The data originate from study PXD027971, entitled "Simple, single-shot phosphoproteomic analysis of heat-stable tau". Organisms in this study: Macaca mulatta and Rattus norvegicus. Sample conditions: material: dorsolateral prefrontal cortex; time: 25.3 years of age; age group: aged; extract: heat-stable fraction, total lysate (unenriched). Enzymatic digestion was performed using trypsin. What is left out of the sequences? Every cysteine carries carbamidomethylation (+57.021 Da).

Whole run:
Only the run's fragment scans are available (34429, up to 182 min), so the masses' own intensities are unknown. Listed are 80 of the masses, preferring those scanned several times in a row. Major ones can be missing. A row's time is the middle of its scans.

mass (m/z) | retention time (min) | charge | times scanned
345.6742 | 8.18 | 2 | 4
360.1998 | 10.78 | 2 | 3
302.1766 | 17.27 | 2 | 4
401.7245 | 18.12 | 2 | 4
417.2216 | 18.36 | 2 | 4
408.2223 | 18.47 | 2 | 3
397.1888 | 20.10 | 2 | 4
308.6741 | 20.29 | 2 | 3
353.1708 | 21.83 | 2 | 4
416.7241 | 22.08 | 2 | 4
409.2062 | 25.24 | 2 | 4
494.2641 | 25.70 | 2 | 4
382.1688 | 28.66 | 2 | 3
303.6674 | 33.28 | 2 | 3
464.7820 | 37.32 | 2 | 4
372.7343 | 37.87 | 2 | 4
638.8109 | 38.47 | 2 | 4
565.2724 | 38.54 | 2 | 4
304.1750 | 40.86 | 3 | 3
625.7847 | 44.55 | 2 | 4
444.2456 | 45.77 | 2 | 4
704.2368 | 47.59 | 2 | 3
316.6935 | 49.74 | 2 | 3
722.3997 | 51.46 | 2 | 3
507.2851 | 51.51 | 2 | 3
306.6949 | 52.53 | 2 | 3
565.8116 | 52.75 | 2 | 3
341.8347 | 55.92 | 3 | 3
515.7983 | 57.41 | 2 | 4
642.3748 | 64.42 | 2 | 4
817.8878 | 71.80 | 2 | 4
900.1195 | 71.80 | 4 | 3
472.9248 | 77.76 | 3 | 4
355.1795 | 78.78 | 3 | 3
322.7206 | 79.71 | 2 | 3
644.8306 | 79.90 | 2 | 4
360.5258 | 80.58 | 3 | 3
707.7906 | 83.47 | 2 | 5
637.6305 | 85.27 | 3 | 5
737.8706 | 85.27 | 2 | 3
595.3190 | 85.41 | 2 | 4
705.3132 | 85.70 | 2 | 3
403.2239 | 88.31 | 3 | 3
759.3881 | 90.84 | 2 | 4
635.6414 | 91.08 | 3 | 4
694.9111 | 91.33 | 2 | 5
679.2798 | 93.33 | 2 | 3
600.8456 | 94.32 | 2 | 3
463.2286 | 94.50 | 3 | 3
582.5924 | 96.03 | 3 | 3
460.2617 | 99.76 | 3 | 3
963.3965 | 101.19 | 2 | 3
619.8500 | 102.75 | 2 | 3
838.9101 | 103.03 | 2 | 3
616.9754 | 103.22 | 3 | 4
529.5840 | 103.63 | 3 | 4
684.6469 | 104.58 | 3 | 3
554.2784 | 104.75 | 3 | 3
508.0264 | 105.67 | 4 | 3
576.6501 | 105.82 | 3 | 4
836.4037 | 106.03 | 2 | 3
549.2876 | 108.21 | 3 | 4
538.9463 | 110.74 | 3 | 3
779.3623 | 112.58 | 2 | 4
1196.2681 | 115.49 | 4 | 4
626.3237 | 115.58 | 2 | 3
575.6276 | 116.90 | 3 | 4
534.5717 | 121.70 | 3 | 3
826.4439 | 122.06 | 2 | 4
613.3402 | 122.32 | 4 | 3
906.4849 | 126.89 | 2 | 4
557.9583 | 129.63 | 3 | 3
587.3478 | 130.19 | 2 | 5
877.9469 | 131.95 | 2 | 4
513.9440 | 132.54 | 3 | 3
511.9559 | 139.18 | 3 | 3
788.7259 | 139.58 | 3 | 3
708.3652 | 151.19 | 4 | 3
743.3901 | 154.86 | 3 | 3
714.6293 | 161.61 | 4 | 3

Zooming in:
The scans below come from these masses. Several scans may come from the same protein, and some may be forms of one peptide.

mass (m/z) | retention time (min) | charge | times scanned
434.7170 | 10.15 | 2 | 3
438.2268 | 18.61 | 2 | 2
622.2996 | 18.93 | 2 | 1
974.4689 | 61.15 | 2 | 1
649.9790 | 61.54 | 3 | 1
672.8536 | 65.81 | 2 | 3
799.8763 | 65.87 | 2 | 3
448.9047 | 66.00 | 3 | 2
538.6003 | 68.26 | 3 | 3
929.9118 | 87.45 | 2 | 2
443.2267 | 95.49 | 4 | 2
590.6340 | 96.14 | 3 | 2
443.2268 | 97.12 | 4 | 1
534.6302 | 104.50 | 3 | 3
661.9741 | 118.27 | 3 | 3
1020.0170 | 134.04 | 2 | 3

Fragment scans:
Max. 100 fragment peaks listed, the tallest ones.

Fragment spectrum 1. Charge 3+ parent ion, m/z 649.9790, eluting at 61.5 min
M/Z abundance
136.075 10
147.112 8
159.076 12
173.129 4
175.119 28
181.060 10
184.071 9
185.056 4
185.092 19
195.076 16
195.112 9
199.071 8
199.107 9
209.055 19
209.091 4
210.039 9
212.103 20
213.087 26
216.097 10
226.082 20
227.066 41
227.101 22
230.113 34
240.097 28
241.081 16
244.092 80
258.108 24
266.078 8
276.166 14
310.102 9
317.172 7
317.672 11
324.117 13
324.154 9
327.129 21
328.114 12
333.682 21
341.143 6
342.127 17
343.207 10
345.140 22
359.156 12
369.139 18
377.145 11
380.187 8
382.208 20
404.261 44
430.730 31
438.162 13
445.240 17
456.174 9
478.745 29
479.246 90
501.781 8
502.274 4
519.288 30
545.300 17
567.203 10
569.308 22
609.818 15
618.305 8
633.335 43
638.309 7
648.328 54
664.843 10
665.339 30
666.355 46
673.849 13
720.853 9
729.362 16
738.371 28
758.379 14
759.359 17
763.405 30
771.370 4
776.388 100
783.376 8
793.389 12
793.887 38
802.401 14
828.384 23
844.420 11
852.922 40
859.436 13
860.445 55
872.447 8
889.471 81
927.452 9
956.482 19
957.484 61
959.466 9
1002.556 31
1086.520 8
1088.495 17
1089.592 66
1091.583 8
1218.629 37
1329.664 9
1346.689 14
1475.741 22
Interpretation: DQTQEQESLLQEDKTR
Assignment confidence: secure, 99%
Assignments:
ion	m/z
y1+	175.119
y2+	276.166
y3+	404.261
y4+	519.288
y5+	648.328
y6+	776.388
y7+	889.471
y7++	445.240
y8+	1002.556
y8++	501.781
y9+	1089.592
y9++	545.300
y10+	1218.629
y10++	609.818
y11+	1346.689
y11++	673.849
y12+	1475.741
y12++	738.371
y13++	802.401
y14++	852.922
b2+	244.092
b3+	345.140
y6-H2O+	758.379
y6-NH3+	759.359
y6-NH3++	380.187
y7-NH3+	872.447
y11-NH3+	1329.664
y11-H2O++	664.843
y11-NH3++	665.339
y12-H2O++	729.362
y13-H2O++	793.389
y13-NH3++	793.887
b2-H2O+	226.082
b2-NH3+	227.066
b3-H2O+	327.129
b3-NH3+	328.114
b4-NH3+	456.174
a2+	216.097
int(QT-H2O)	212.103
int(QT)	230.113
int(QE-H2O)	240.097
int(QE)	258.108
int(TQE-H2O)	341.143
int(TQE)	359.156

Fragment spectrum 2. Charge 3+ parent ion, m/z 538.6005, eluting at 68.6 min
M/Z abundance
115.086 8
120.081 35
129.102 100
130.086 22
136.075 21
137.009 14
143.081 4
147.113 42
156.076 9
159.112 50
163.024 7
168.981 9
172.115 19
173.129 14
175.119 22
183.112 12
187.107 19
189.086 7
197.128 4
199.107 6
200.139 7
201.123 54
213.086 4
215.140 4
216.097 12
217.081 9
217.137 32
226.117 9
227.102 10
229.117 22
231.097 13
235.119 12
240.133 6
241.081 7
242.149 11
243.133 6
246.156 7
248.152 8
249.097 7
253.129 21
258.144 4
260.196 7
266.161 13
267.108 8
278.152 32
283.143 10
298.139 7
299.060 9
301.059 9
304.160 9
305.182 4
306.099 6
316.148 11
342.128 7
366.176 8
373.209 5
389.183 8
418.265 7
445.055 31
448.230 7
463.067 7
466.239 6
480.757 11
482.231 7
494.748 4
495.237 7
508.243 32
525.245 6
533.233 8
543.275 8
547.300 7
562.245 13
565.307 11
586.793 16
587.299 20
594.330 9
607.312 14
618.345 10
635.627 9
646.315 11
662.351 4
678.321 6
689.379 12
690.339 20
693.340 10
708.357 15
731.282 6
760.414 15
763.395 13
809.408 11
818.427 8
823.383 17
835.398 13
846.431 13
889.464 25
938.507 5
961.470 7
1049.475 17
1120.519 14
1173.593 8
Interpretation: VEHKAPEDTVTEMK
Assignment confidence: secure, 99%
Assignments:
ion	m/z
y1+	147.113
y2+	278.152
y4+	508.243
y5+	607.312
y5++	304.160
y6+	708.357
y7+	823.383
y9+	1049.475
y9++	525.245
y10+	1120.519
y12++	693.340
b2+	229.117
b3+	366.176
b5+	565.307
y1-H2O+	129.102
y1-NH3+	130.086
y3-H2O+	389.183
y6-H2O+	690.339
b5-H2O+	547.300
b9-H2O++	495.237
a2+	201.123
int(APE)	298.139
int(DTV)	316.148
int(PED)	342.128
int(EHKA)	466.239

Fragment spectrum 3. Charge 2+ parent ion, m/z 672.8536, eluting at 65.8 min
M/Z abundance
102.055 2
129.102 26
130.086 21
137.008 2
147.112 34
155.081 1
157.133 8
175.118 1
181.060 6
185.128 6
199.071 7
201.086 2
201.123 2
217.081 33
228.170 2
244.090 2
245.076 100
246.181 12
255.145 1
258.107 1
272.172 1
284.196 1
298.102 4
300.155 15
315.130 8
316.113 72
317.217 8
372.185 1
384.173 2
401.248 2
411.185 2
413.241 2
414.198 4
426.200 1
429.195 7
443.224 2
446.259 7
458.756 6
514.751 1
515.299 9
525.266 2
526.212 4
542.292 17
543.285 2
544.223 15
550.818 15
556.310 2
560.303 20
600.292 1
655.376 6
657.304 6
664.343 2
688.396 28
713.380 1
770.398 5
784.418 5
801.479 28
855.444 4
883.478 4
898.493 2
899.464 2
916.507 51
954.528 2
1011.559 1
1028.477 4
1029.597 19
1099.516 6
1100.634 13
Interpretation: DEALDIKNEAVK
Assignment confidence: secure, 99%
Assignments:
ion	m/z
y1+	147.112
y2+	246.181
y3+	317.217
y4+	446.259
y5+	560.303
y6+	688.396
y7+	801.479
y7++	401.248
y8+	916.507
y8++	458.756
y9+	1029.597
y9++	515.299
y10+	1100.634
y10++	550.818
b2+	245.076
b3+	316.113
b4+	429.195
b5+	544.223
b6+	657.304
b9+	1028.477
b9++	514.751
b10+	1099.516
y1-H2O+	129.102
y1-NH3+	130.086
y2-H2O+	228.170
y5-H2O+	542.292
y8-H2O+	898.493
b3-H2O+	298.102
b4-H2O+	411.185
b5-H2O+	526.212
a2+	217.081
precursor-NH3++	664.343
int(AL-CO)	157.133
int(AL)	185.128
int(EA)	201.086
int(NE)	244.090
int(ALD)	300.155
int(NEA)	315.130
int(KNE)	372.185
int(ALDI)	413.241
int(NEAV)	414.198
int(KNEA)	443.224
immonium E	102.055

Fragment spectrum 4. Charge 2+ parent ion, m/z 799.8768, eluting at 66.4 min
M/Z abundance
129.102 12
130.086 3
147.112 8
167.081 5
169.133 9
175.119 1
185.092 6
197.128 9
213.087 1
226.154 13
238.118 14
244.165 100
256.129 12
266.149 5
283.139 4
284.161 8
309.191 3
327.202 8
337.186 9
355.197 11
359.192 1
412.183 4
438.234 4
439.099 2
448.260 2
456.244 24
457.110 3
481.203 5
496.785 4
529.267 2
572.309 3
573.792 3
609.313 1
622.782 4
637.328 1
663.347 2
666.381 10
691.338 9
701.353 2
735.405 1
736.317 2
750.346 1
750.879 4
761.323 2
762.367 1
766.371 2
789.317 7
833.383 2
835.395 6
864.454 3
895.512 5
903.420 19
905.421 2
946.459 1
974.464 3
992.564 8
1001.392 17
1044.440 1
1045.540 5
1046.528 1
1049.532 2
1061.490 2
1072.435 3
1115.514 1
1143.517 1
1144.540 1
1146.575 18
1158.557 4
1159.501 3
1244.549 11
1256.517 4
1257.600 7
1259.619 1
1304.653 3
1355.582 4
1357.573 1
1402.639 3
Interpretation: VPSAPGQES(ph)PIPDPK
Assignment confidence: secure, 99%
Assignments:
ion	m/z
y1+	147.112
y2+	244.165
y3+	359.192
y4+	456.244
y6+	666.381
y7+	833.383
y11+	1244.549
y11++	622.782
y13+	1402.639
y14++	750.346
b2+	197.128
b3+	284.161
b4+	355.197
b7+	637.328
b8+	766.371
b11+	1143.517
b13+	1355.582
y1-H2O+	129.102
y1-NH3+	130.086
y2-H2O+	226.154
y4-H2O+	438.234
y7-H3PO4+	735.405
y8-H3PO4+	864.454
y10-H3PO4+	1049.532
y11-H3PO4+	1146.575
y11-H3PO4++	573.792
y12-H3PO4++	609.313
y13-H3PO4+	1304.653
y14-H3PO4++	701.353
b3-H2O+	266.149
b4-H2O+	337.186
b9-H3PO4+	835.395
b11-H3PO4+	1045.540
b13-H3PO4+	1257.600
a2+	169.133
a4+	327.202
a11+	1115.514
precursor-H3PO4++	750.879
int(PS-H2O)	167.081
int(PS)	185.092
int(PD)	213.087
int(PSA-H2O)	238.118
int(PSA)	256.129
int(PGQ)	283.139
int(PGQE)	412.183

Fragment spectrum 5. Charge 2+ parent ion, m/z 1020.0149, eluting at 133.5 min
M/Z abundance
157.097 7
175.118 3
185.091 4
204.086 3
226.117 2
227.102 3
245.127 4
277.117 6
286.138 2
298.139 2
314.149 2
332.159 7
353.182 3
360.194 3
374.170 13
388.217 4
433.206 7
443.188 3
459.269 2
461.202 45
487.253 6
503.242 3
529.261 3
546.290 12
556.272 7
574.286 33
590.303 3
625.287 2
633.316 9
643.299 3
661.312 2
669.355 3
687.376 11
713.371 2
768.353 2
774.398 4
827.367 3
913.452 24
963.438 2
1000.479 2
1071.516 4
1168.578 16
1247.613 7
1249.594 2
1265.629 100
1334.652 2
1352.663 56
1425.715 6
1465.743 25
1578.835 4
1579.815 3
Interpretation: SPFEIISPPASPPEMVGQR
Assignment confidence: secure, 99%
Assignments:
ion	m/z
y1+	175.118
y3+	360.194
y4+	459.269
y5+	590.303
y8+	913.452
y9+	1000.479
y10+	1071.516
y11+	1168.578
y12+	1265.629
y12++	633.316
y13+	1352.663
y14+	1465.743
y15+	1578.835
b2+	185.091
b3+	332.159
b4+	461.202
b5+	574.286
b6+	687.376
b7+	774.398
y12-H2O+	1247.613
y13-H2O+	1334.652
b3-H2O+	314.149
b4-H2O+	443.188
b5-H2O+	556.272
b6-H2O+	669.355
a2+	157.097
a4+	433.206
a5+	546.290
int(PE)	227.102
int(PF)	245.127
int(FE)	277.117
int(SPPA)	353.182
int(PFE)	374.170
int(PFEI)	487.253

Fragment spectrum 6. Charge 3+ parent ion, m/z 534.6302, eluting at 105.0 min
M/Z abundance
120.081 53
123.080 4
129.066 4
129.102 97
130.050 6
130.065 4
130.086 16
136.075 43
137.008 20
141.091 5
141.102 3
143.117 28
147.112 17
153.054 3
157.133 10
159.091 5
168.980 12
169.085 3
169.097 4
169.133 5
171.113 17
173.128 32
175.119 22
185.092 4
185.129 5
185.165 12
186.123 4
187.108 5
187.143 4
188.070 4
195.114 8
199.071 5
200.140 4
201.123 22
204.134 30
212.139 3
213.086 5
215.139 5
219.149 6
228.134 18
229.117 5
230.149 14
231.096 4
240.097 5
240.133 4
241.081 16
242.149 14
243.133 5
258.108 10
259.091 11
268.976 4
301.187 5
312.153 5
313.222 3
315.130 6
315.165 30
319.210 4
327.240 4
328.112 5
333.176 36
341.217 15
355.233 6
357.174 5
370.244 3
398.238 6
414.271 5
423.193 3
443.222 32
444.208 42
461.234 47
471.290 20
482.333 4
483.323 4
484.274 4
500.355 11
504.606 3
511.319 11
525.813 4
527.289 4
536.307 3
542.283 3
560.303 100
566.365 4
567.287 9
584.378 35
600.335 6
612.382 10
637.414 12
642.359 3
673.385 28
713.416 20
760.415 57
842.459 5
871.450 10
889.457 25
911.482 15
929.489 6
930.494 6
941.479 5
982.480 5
Interpretation: TKALGLEESLVQEGK
Assignment confidence: secure, 99%
Assignments:
ion	m/z
y1+	147.112
y2+	204.134
y3+	333.176
y4+	461.234
y5+	560.303
y6+	673.385
y7+	760.415
y8+	889.457
b2+	230.149
b3+	301.187
b4+	414.271
b5+	471.290
b6+	584.378
b7+	713.416
b8+	842.459
b9+	929.489
y1-H2O+	129.102
y1-NH3+	130.086
y2-H2O+	186.123
y2-NH3+	187.108
y3-H2O+	315.165
y4-H2O+	443.222
y4-NH3+	444.208
y8-H2O+	871.450
b2-H2O+	212.139
b6-H2O+	566.365
b9-H2O+	911.482
int(LG-CO)	143.117
int(AL-CO)	157.133
int(LG)	171.113
int(SL-CO)	173.128
int(AL)	185.129
int(KA)	200.140
int(SL)	201.123
int(LE-CO)	215.139
int(VQ)	228.134
int(EE-CO)	231.096
int(QE-H2O)	240.097
int(EE-H2O)	241.081
int(ALG)	242.149
int(LE)	243.133
int(QE)	258.108
int(EE)	259.091
int(KAL)	313.222
int(QEG)	315.130
int(LVQ)	341.217
int(ALGL)	355.233
int(VQE)	357.174
int(KALG)	370.244
b9+ isotope	930.494

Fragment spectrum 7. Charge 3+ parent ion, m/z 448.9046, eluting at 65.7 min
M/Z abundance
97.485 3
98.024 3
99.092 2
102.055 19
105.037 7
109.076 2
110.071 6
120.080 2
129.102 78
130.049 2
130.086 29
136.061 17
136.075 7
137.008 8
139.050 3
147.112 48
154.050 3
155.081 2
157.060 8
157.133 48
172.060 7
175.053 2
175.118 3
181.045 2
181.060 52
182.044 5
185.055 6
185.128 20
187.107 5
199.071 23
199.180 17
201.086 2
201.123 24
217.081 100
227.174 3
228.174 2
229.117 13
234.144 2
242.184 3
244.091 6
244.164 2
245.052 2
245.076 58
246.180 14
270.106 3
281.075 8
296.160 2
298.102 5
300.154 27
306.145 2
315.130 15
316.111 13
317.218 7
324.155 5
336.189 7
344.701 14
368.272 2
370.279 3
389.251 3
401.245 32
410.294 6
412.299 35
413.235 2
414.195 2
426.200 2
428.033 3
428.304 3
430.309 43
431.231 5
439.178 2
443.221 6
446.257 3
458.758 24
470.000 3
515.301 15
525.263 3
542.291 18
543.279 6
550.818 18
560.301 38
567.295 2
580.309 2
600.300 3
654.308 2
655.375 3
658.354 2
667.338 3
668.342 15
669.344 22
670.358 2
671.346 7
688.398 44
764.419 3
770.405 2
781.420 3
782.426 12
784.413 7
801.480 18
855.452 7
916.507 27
Same neutral mass as scan 3, in a different charge state and at about the same time. Recurring here: scan 3's y5+, y6+, y7+, y7++, y8+, y8++, y9++ and y10++.
Interpretation: DEALDIKNEAVK
Assignment confidence: secure, 99%
Assignments:
ion	m/z
y1+	147.112
y2+	246.180
y3+	317.218
y4+	446.257
y5+	560.301
y6+	688.398
y6++	344.701
y7+	801.480
y7++	401.245
y8+	916.507
y8++	458.758
y9++	515.301
y10++	550.818
b2+	245.076
b3+	316.111
y1-H2O+	129.102
y1-NH3+	130.086
y5-H2O+	542.291
y5-NH3+	543.279
y6-NH3++	336.189
b3-H2O+	298.102
a2+	217.081
int(AL-CO)	157.133
int(AL)	185.128
int(EA)	201.086
int(LD-CO)	201.123
int(LD)	229.117
int(IK)	242.184
int(NE)	244.091
int(ALD)	300.154
int(NEA)	315.130
int(ALDI)	413.235
int(NEAV)	414.195
int(KNEA)	443.221
immonium E	102.055

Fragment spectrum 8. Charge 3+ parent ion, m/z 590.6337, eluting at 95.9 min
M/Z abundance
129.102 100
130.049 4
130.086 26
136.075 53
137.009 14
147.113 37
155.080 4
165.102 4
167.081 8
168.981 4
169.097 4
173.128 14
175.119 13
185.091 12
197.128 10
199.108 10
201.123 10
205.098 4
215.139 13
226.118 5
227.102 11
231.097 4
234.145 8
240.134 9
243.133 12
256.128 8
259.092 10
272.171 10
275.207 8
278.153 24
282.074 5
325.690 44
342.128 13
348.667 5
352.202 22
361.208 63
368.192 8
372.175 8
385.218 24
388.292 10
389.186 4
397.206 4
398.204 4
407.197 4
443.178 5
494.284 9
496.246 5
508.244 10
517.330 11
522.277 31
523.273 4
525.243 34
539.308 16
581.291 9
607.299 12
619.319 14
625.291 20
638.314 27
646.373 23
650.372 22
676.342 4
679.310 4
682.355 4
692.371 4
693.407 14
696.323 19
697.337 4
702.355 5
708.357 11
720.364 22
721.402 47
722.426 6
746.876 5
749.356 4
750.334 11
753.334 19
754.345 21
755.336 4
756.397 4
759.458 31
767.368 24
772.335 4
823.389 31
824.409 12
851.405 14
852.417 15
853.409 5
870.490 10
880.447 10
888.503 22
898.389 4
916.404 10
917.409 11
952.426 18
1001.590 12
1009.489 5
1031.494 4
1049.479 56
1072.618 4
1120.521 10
Compared with scan 2, this peptide measures about 156.10 Da heavier. Shared peaks include that scan's y1+, y2+, y4+, y6+, y7+, y9+, y9++ and y10+. Shifted by that mass: scan 2's b2+ to 385.218 (b3+ here), b3+ to 522.277 (b4+ here), b5+ to 721.402 (b6+ here).
Interpretation: RVEHKAPEDTVTEMK
Assignment confidence: secure, 99%
Assignments:
ion	m/z
y1+	147.113
y2+	278.153
y3+	407.197
y4+	508.244
y6+	708.357
y7+	823.389
y8+	952.426
y9+	1049.479
y9++	525.243
y10+	1120.521
b3+	385.218
b4+	522.277
b5+	650.372
b5++	325.690
b6+	721.402
b6++	361.208
b12++	682.355
b13++	746.876
y1-H2O+	129.102
y1-NH3+	130.086
y3-H2O+	389.186
b3-NH3+	368.192
b6-H2O++	352.202
a4+	494.284
int(PED)	342.128
int(PEDT)	443.178

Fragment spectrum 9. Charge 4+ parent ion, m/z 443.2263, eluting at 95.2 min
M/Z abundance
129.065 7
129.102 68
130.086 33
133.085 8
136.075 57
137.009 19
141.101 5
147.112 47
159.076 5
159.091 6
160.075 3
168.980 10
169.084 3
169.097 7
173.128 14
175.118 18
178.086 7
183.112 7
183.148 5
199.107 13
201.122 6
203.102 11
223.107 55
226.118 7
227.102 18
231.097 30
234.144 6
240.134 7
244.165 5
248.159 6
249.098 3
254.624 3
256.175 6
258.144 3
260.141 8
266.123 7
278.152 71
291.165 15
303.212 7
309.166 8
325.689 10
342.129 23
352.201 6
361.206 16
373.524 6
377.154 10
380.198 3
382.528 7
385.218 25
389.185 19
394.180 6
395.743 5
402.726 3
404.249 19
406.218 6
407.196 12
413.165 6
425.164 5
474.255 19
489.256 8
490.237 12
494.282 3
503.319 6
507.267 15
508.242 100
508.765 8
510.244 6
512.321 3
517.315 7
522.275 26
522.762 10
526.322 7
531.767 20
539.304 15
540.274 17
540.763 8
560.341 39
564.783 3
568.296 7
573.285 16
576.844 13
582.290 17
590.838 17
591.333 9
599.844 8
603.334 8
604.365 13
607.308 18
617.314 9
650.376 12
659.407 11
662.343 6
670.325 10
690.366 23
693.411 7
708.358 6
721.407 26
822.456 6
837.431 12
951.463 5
Same neutral mass as scan 8, in a different charge state. Recurring here: that scan's b5++, b6+, b6++, y1+, y2+, y3+, y4+ and y6+.
Interpretation: RVEHKAPEDTVTEMK
Assignment confidence: secure, 99%
Assignments:
ion	m/z
y1+	147.112
y2+	278.152
y3+	407.196
y4+	508.242
y4++	254.624
y5+	607.308
y6+	708.358
b2+	256.175
b3+	385.218
b4+	522.275
b5+	650.376
b5++	325.689
b6+	721.407
b6++	361.206
b8++	474.255
b9++	531.767
b10++	582.290
y1-H2O+	129.102
y1-NH3+	130.086
y2-H2O+	260.141
y3-H2O+	389.185
b6-H2O++	352.201
b9-H2O++	522.762
b10-H2O++	573.285
a4+	494.282
a6+	693.411
int(PED)	342.129
int(APED)	413.165

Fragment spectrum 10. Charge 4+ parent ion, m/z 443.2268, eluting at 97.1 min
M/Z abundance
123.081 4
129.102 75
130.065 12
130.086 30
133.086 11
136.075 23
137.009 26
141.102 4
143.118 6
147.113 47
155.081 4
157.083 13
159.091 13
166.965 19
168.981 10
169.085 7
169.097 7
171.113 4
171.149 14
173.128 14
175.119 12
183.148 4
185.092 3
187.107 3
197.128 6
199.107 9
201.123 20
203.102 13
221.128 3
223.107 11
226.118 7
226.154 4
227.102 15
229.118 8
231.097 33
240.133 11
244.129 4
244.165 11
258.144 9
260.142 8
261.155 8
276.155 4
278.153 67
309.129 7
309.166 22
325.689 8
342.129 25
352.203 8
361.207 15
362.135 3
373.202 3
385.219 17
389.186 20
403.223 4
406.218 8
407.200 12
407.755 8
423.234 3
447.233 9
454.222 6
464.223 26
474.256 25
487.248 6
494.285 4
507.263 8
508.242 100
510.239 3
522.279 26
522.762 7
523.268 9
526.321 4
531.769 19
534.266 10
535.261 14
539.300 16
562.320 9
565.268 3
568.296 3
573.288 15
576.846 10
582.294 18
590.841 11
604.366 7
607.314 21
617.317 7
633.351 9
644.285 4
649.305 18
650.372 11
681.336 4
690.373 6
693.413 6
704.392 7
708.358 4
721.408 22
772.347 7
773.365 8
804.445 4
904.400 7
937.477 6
Same neutral mass as scan 8, in a different charge state. Shared peaks include scan 8's b5++, b6+, b6++, y1+, y2+, y3+, y4+ and y6+.
Interpretation: RVEHKAPEDTVTEMK
Assignment confidence: secure, 99%
Assignments:
ion	m/z
y1+	147.113
y2+	278.153
y3+	407.200
y4+	508.242
y5+	607.314
y6+	708.358
b3+	385.219
b4+	522.279
b5+	650.372
b5++	325.689
b6+	721.408
b6++	361.207
b8++	474.256
b9++	531.769
b10++	582.294
y1-H2O+	129.102
y1-NH3+	130.086
y2-H2O+	260.142
y3-H2O+	389.186
b5-NH3+	633.351
b6-H2O++	352.203
b9-H2O++	522.762
b10-H2O++	573.288
a4+	494.285
a6+	693.413
int(PED)	342.129
int(TEM)	362.135

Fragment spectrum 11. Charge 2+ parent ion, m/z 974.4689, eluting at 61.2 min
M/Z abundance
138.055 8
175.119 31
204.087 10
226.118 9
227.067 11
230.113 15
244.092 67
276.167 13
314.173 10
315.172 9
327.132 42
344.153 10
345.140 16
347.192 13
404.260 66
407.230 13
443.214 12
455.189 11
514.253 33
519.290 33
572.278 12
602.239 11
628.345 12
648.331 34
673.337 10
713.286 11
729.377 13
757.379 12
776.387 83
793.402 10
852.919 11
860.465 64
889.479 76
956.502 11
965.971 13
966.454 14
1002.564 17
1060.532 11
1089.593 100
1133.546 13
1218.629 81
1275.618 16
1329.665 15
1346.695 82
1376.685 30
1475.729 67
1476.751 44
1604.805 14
Same neutral mass as scan 1, in a different charge state and at about the same time. Recurring here: that scan's y6+, y7+, y8+, y9+, y10+, y11+, y12+ and y14++.
Interpretation: DQTQEQESLLQEDKTR
Assignment confidence: secure, 99%
Assignments:
ion	m/z
y1+	175.119
y2+	276.167
y3+	404.260
y4+	519.290
y5+	648.331
y6+	776.387
y7+	889.479
y8+	1002.564
y9+	1089.593
y10+	1218.629
y11+	1346.695
y12+	1475.729
y14++	852.919
b2+	244.092
b3+	345.140
b5+	602.239
y11-NH3+	1329.665
y12-H2O++	729.377
y13-H2O++	793.402
b2-NH3+	227.067
b3-H2O+	327.132
b4-H2O+	455.189
b6-NH3+	713.286
precursor-NH3++	965.971
int(QT)	230.113

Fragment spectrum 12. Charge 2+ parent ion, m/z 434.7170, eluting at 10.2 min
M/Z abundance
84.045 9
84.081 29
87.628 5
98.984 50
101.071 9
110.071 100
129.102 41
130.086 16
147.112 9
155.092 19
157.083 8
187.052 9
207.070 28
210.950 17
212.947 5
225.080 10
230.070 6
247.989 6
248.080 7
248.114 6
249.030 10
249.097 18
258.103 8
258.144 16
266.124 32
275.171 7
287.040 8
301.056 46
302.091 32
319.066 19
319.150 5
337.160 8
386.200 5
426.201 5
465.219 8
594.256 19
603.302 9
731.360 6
Interpretation: HQAQEQK
Assignment confidence: secure, 99%
Assignments:
ion	m/z
y1+	147.112
y2+	275.171
y5+	603.302
y6+	731.360
b2+	266.124
b3+	337.160
b4+	465.219
b5+	594.256
y1-H2O+	129.102
y1-NH3+	130.086
y2-NH3+	258.144
y3-H2O+	386.200
b2-H2O+	248.114
b2-NH3+	249.097
b3-H2O+	319.150
precursor-NH3++	426.201
immonium E-H2O	84.045
immonium K-NH3	84.081
immonium Q	101.071
immonium H	110.071

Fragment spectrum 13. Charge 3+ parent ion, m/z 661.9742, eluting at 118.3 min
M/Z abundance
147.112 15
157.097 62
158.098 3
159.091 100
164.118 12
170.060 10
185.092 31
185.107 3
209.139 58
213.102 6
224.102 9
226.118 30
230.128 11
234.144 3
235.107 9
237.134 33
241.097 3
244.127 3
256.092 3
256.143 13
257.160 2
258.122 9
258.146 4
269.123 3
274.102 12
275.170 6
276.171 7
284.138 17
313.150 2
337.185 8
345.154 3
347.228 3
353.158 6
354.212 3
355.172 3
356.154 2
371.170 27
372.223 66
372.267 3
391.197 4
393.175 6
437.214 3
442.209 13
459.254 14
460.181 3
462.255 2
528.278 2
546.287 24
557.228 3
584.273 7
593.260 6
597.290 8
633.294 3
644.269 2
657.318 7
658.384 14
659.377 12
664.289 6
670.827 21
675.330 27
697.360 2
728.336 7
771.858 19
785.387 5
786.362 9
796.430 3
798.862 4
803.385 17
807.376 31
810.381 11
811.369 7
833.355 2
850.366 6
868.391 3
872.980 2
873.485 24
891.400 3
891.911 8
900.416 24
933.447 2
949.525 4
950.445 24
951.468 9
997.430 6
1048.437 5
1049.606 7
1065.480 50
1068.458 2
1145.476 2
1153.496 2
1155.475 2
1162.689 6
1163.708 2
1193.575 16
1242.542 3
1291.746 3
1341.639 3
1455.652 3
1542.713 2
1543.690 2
Interpretation: SPWASDFKDFQESSPQK
Assignment confidence: secure, 99%
Assignments:
ion	m/z
y1+	147.112
y2+	275.170
y3+	372.223
y4+	459.254
y4++	230.128
y5+	546.287
y6+	675.330
y7+	803.385
y8+	950.445
y9+	1065.480
y10+	1193.575
y10++	597.290
y11++	670.827
y12+	1455.652
y12++	728.336
y13+	1542.713
y13++	771.858
y14++	807.376
y15++	900.416
b2+	185.092
b3+	371.170
b4+	442.209
b6+	644.269
y2-H2O+	257.160
y2-NH3+	258.146
y3-H2O+	354.212
y5-H2O+	528.278
y6-H2O+	657.318
y7-H2O+	785.387
y7-NH3+	786.362
y14-NH3++	798.862
y15-H2O++	891.400
y15-NH3++	891.911
b3-H2O+	353.158
a2+	157.097
int(PQ)	226.118
int(KD)	244.127
int(ASD-H2O)	256.092
int(PW-CO)	256.143
int(WA)	258.122
int(ASD)	274.102
int(FK)	276.171
int(PW)	284.138
int(SPQ)	313.150
int(WAS)	345.154
int(DFK)	391.197
int(WASD)	460.181
immonium W	159.091

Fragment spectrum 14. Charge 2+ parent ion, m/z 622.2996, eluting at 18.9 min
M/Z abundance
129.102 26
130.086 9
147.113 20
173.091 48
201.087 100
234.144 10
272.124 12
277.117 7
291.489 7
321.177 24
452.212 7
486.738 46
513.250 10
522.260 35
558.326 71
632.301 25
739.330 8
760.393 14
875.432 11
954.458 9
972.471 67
Interpretation: AEAPDKSSHSSK
Assignment confidence: secure, 99%
Assignments:
ion	m/z
y1+	147.113
y2+	234.144
y3+	321.177
y6+	632.301
y7+	760.393
y9+	972.471
y9++	486.738
y10++	522.260
b2+	201.087
b3+	272.124
y1-H2O+	129.102
y1-NH3+	130.086
y9-H2O+	954.458
y10-H2O++	513.250
a2+	173.091

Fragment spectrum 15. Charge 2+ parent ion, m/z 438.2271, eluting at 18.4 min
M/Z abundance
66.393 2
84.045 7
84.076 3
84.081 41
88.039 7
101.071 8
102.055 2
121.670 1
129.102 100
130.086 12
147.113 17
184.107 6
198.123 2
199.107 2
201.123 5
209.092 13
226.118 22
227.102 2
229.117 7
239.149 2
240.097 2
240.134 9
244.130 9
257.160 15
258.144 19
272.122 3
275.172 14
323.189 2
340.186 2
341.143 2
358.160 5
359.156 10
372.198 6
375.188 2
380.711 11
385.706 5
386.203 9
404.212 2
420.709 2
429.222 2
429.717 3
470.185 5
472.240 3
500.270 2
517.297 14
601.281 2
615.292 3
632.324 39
Interpretation: DKDLEQK
Assignment confidence: secure, 99%
Assignments:
ion	m/z
y1+	147.113
y2+	275.172
y3+	404.212
y4+	517.297
y5+	632.324
y6++	380.711
b2+	244.130
b3+	359.156
b4+	472.240
b5+	601.281
y1-H2O+	129.102
y1-NH3+	130.086
y2-H2O+	257.160
y2-NH3+	258.144
y3-H2O+	386.203
y4-NH3+	500.270
y5-NH3+	615.292
y6-NH3++	372.198
b2-H2O+	226.118
b2-NH3+	227.102
b3-H2O+	341.143
a1+	88.039
precursor-H2O++	429.222
precursor-NH3++	429.717
int(DL-CO)	201.123
int(DL)	229.117
int(DLE)	358.160
immonium E-H2O	84.045
immonium K-NH3	84.081
immonium Q	101.071
immonium E	102.055

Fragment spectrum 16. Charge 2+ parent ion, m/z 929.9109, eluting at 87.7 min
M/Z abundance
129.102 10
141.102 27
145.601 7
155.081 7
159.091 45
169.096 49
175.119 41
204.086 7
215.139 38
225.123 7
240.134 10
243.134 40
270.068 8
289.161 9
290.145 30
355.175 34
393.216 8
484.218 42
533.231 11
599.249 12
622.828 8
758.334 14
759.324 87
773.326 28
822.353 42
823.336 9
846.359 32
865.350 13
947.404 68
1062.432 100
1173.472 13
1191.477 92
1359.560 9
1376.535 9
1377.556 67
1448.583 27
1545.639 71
Interpretation: ELAPAWEDTSPEQDN(deam)R
Assignment confidence: secure, 98%
Assignments:
ion	m/z
y1+	175.119
y2+	290.145
y4+	533.231
y6+	759.324
y7+	846.359
y8+	947.404
y9+	1062.432
y10+	1191.477
y11+	1377.556
y12+	1448.583
y13+	1545.639
y13++	773.326
b2+	243.134
y10-H2O+	1173.472
b2-H2O+	225.123
b4-H2O+	393.216
a2+	215.139
int(AP-CO)	141.102
int(AP)	169.096
int(APA)	240.134
int(PAW)	355.175
int(PAWE)	484.218
int(PAWED)	599.249
immonium W	159.091

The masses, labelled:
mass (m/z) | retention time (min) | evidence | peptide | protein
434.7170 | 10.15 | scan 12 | HQAQEQK | Microtubule associated protein 1A (G7MX09)
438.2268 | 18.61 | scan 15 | DKDLEQK | Microtubule associated protein 1A (G7MX09)
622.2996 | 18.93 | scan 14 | AEAPDKSSHSSK | Microtubule associated protein 1A (G7MX09)
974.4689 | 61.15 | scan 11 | DQTQEQESLLQEDKTR | Microtubule associated protein 1A (G7MX09)
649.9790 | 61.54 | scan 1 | DQTQEQESLLQEDKTR | Microtubule associated protein 1A (G7MX09)
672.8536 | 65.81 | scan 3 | DEALDIKNEAVK | Microtubule associated protein 1A (G7MX09)
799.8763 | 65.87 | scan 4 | VPSAPGQES(ph)PIPDPK | Microtubule associated protein 1A (G7MX09)
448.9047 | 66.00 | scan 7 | DEALDIKNEAVK | Microtubule associated protein 1A (G7MX09)
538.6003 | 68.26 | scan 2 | VEHKAPEDTVTEMK | Microtubule associated protein 1A (G7MX09)
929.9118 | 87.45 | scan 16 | ELAPAWEDTSPEQDN(deam)R | Microtubule associated protein 1A (G7MX09)
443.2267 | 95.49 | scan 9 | RVEHKAPEDTVTEMK | Microtubule associated protein 1A (G7MX09)
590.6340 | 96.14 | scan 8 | RVEHKAPEDTVTEMK | Microtubule associated protein 1A (G7MX09)
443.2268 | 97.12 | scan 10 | RVEHKAPEDTVTEMK | Microtubule associated protein 1A (G7MX09)
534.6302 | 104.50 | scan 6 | TKALGLEESLVQEGK | Microtubule associated protein 1A (G7MX09)
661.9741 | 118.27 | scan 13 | SPWASDFKDFQESSPQK | Microtubule associated protein 1A (G7MX09)
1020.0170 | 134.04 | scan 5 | SPFEIISPPASPPEMVGQR | Microtubule associated protein 1A (G7MX09)

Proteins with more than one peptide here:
- Scans 1, 2, 3, 4, 5, 6, 7, 8, 9, 10, 11, 12, 13, 14, 15 and 16: 12 peptides of Microtubule associated protein 1A (EGK_17426, G7MX09). These scans cover residues 1630-1641, 1756-1762, 1786-1800, 1815-1821, 1857-1872, 1899-1913, 1947-1962, 2030-2046, 2072-2105 and 2203-2214 of its 2992 residues.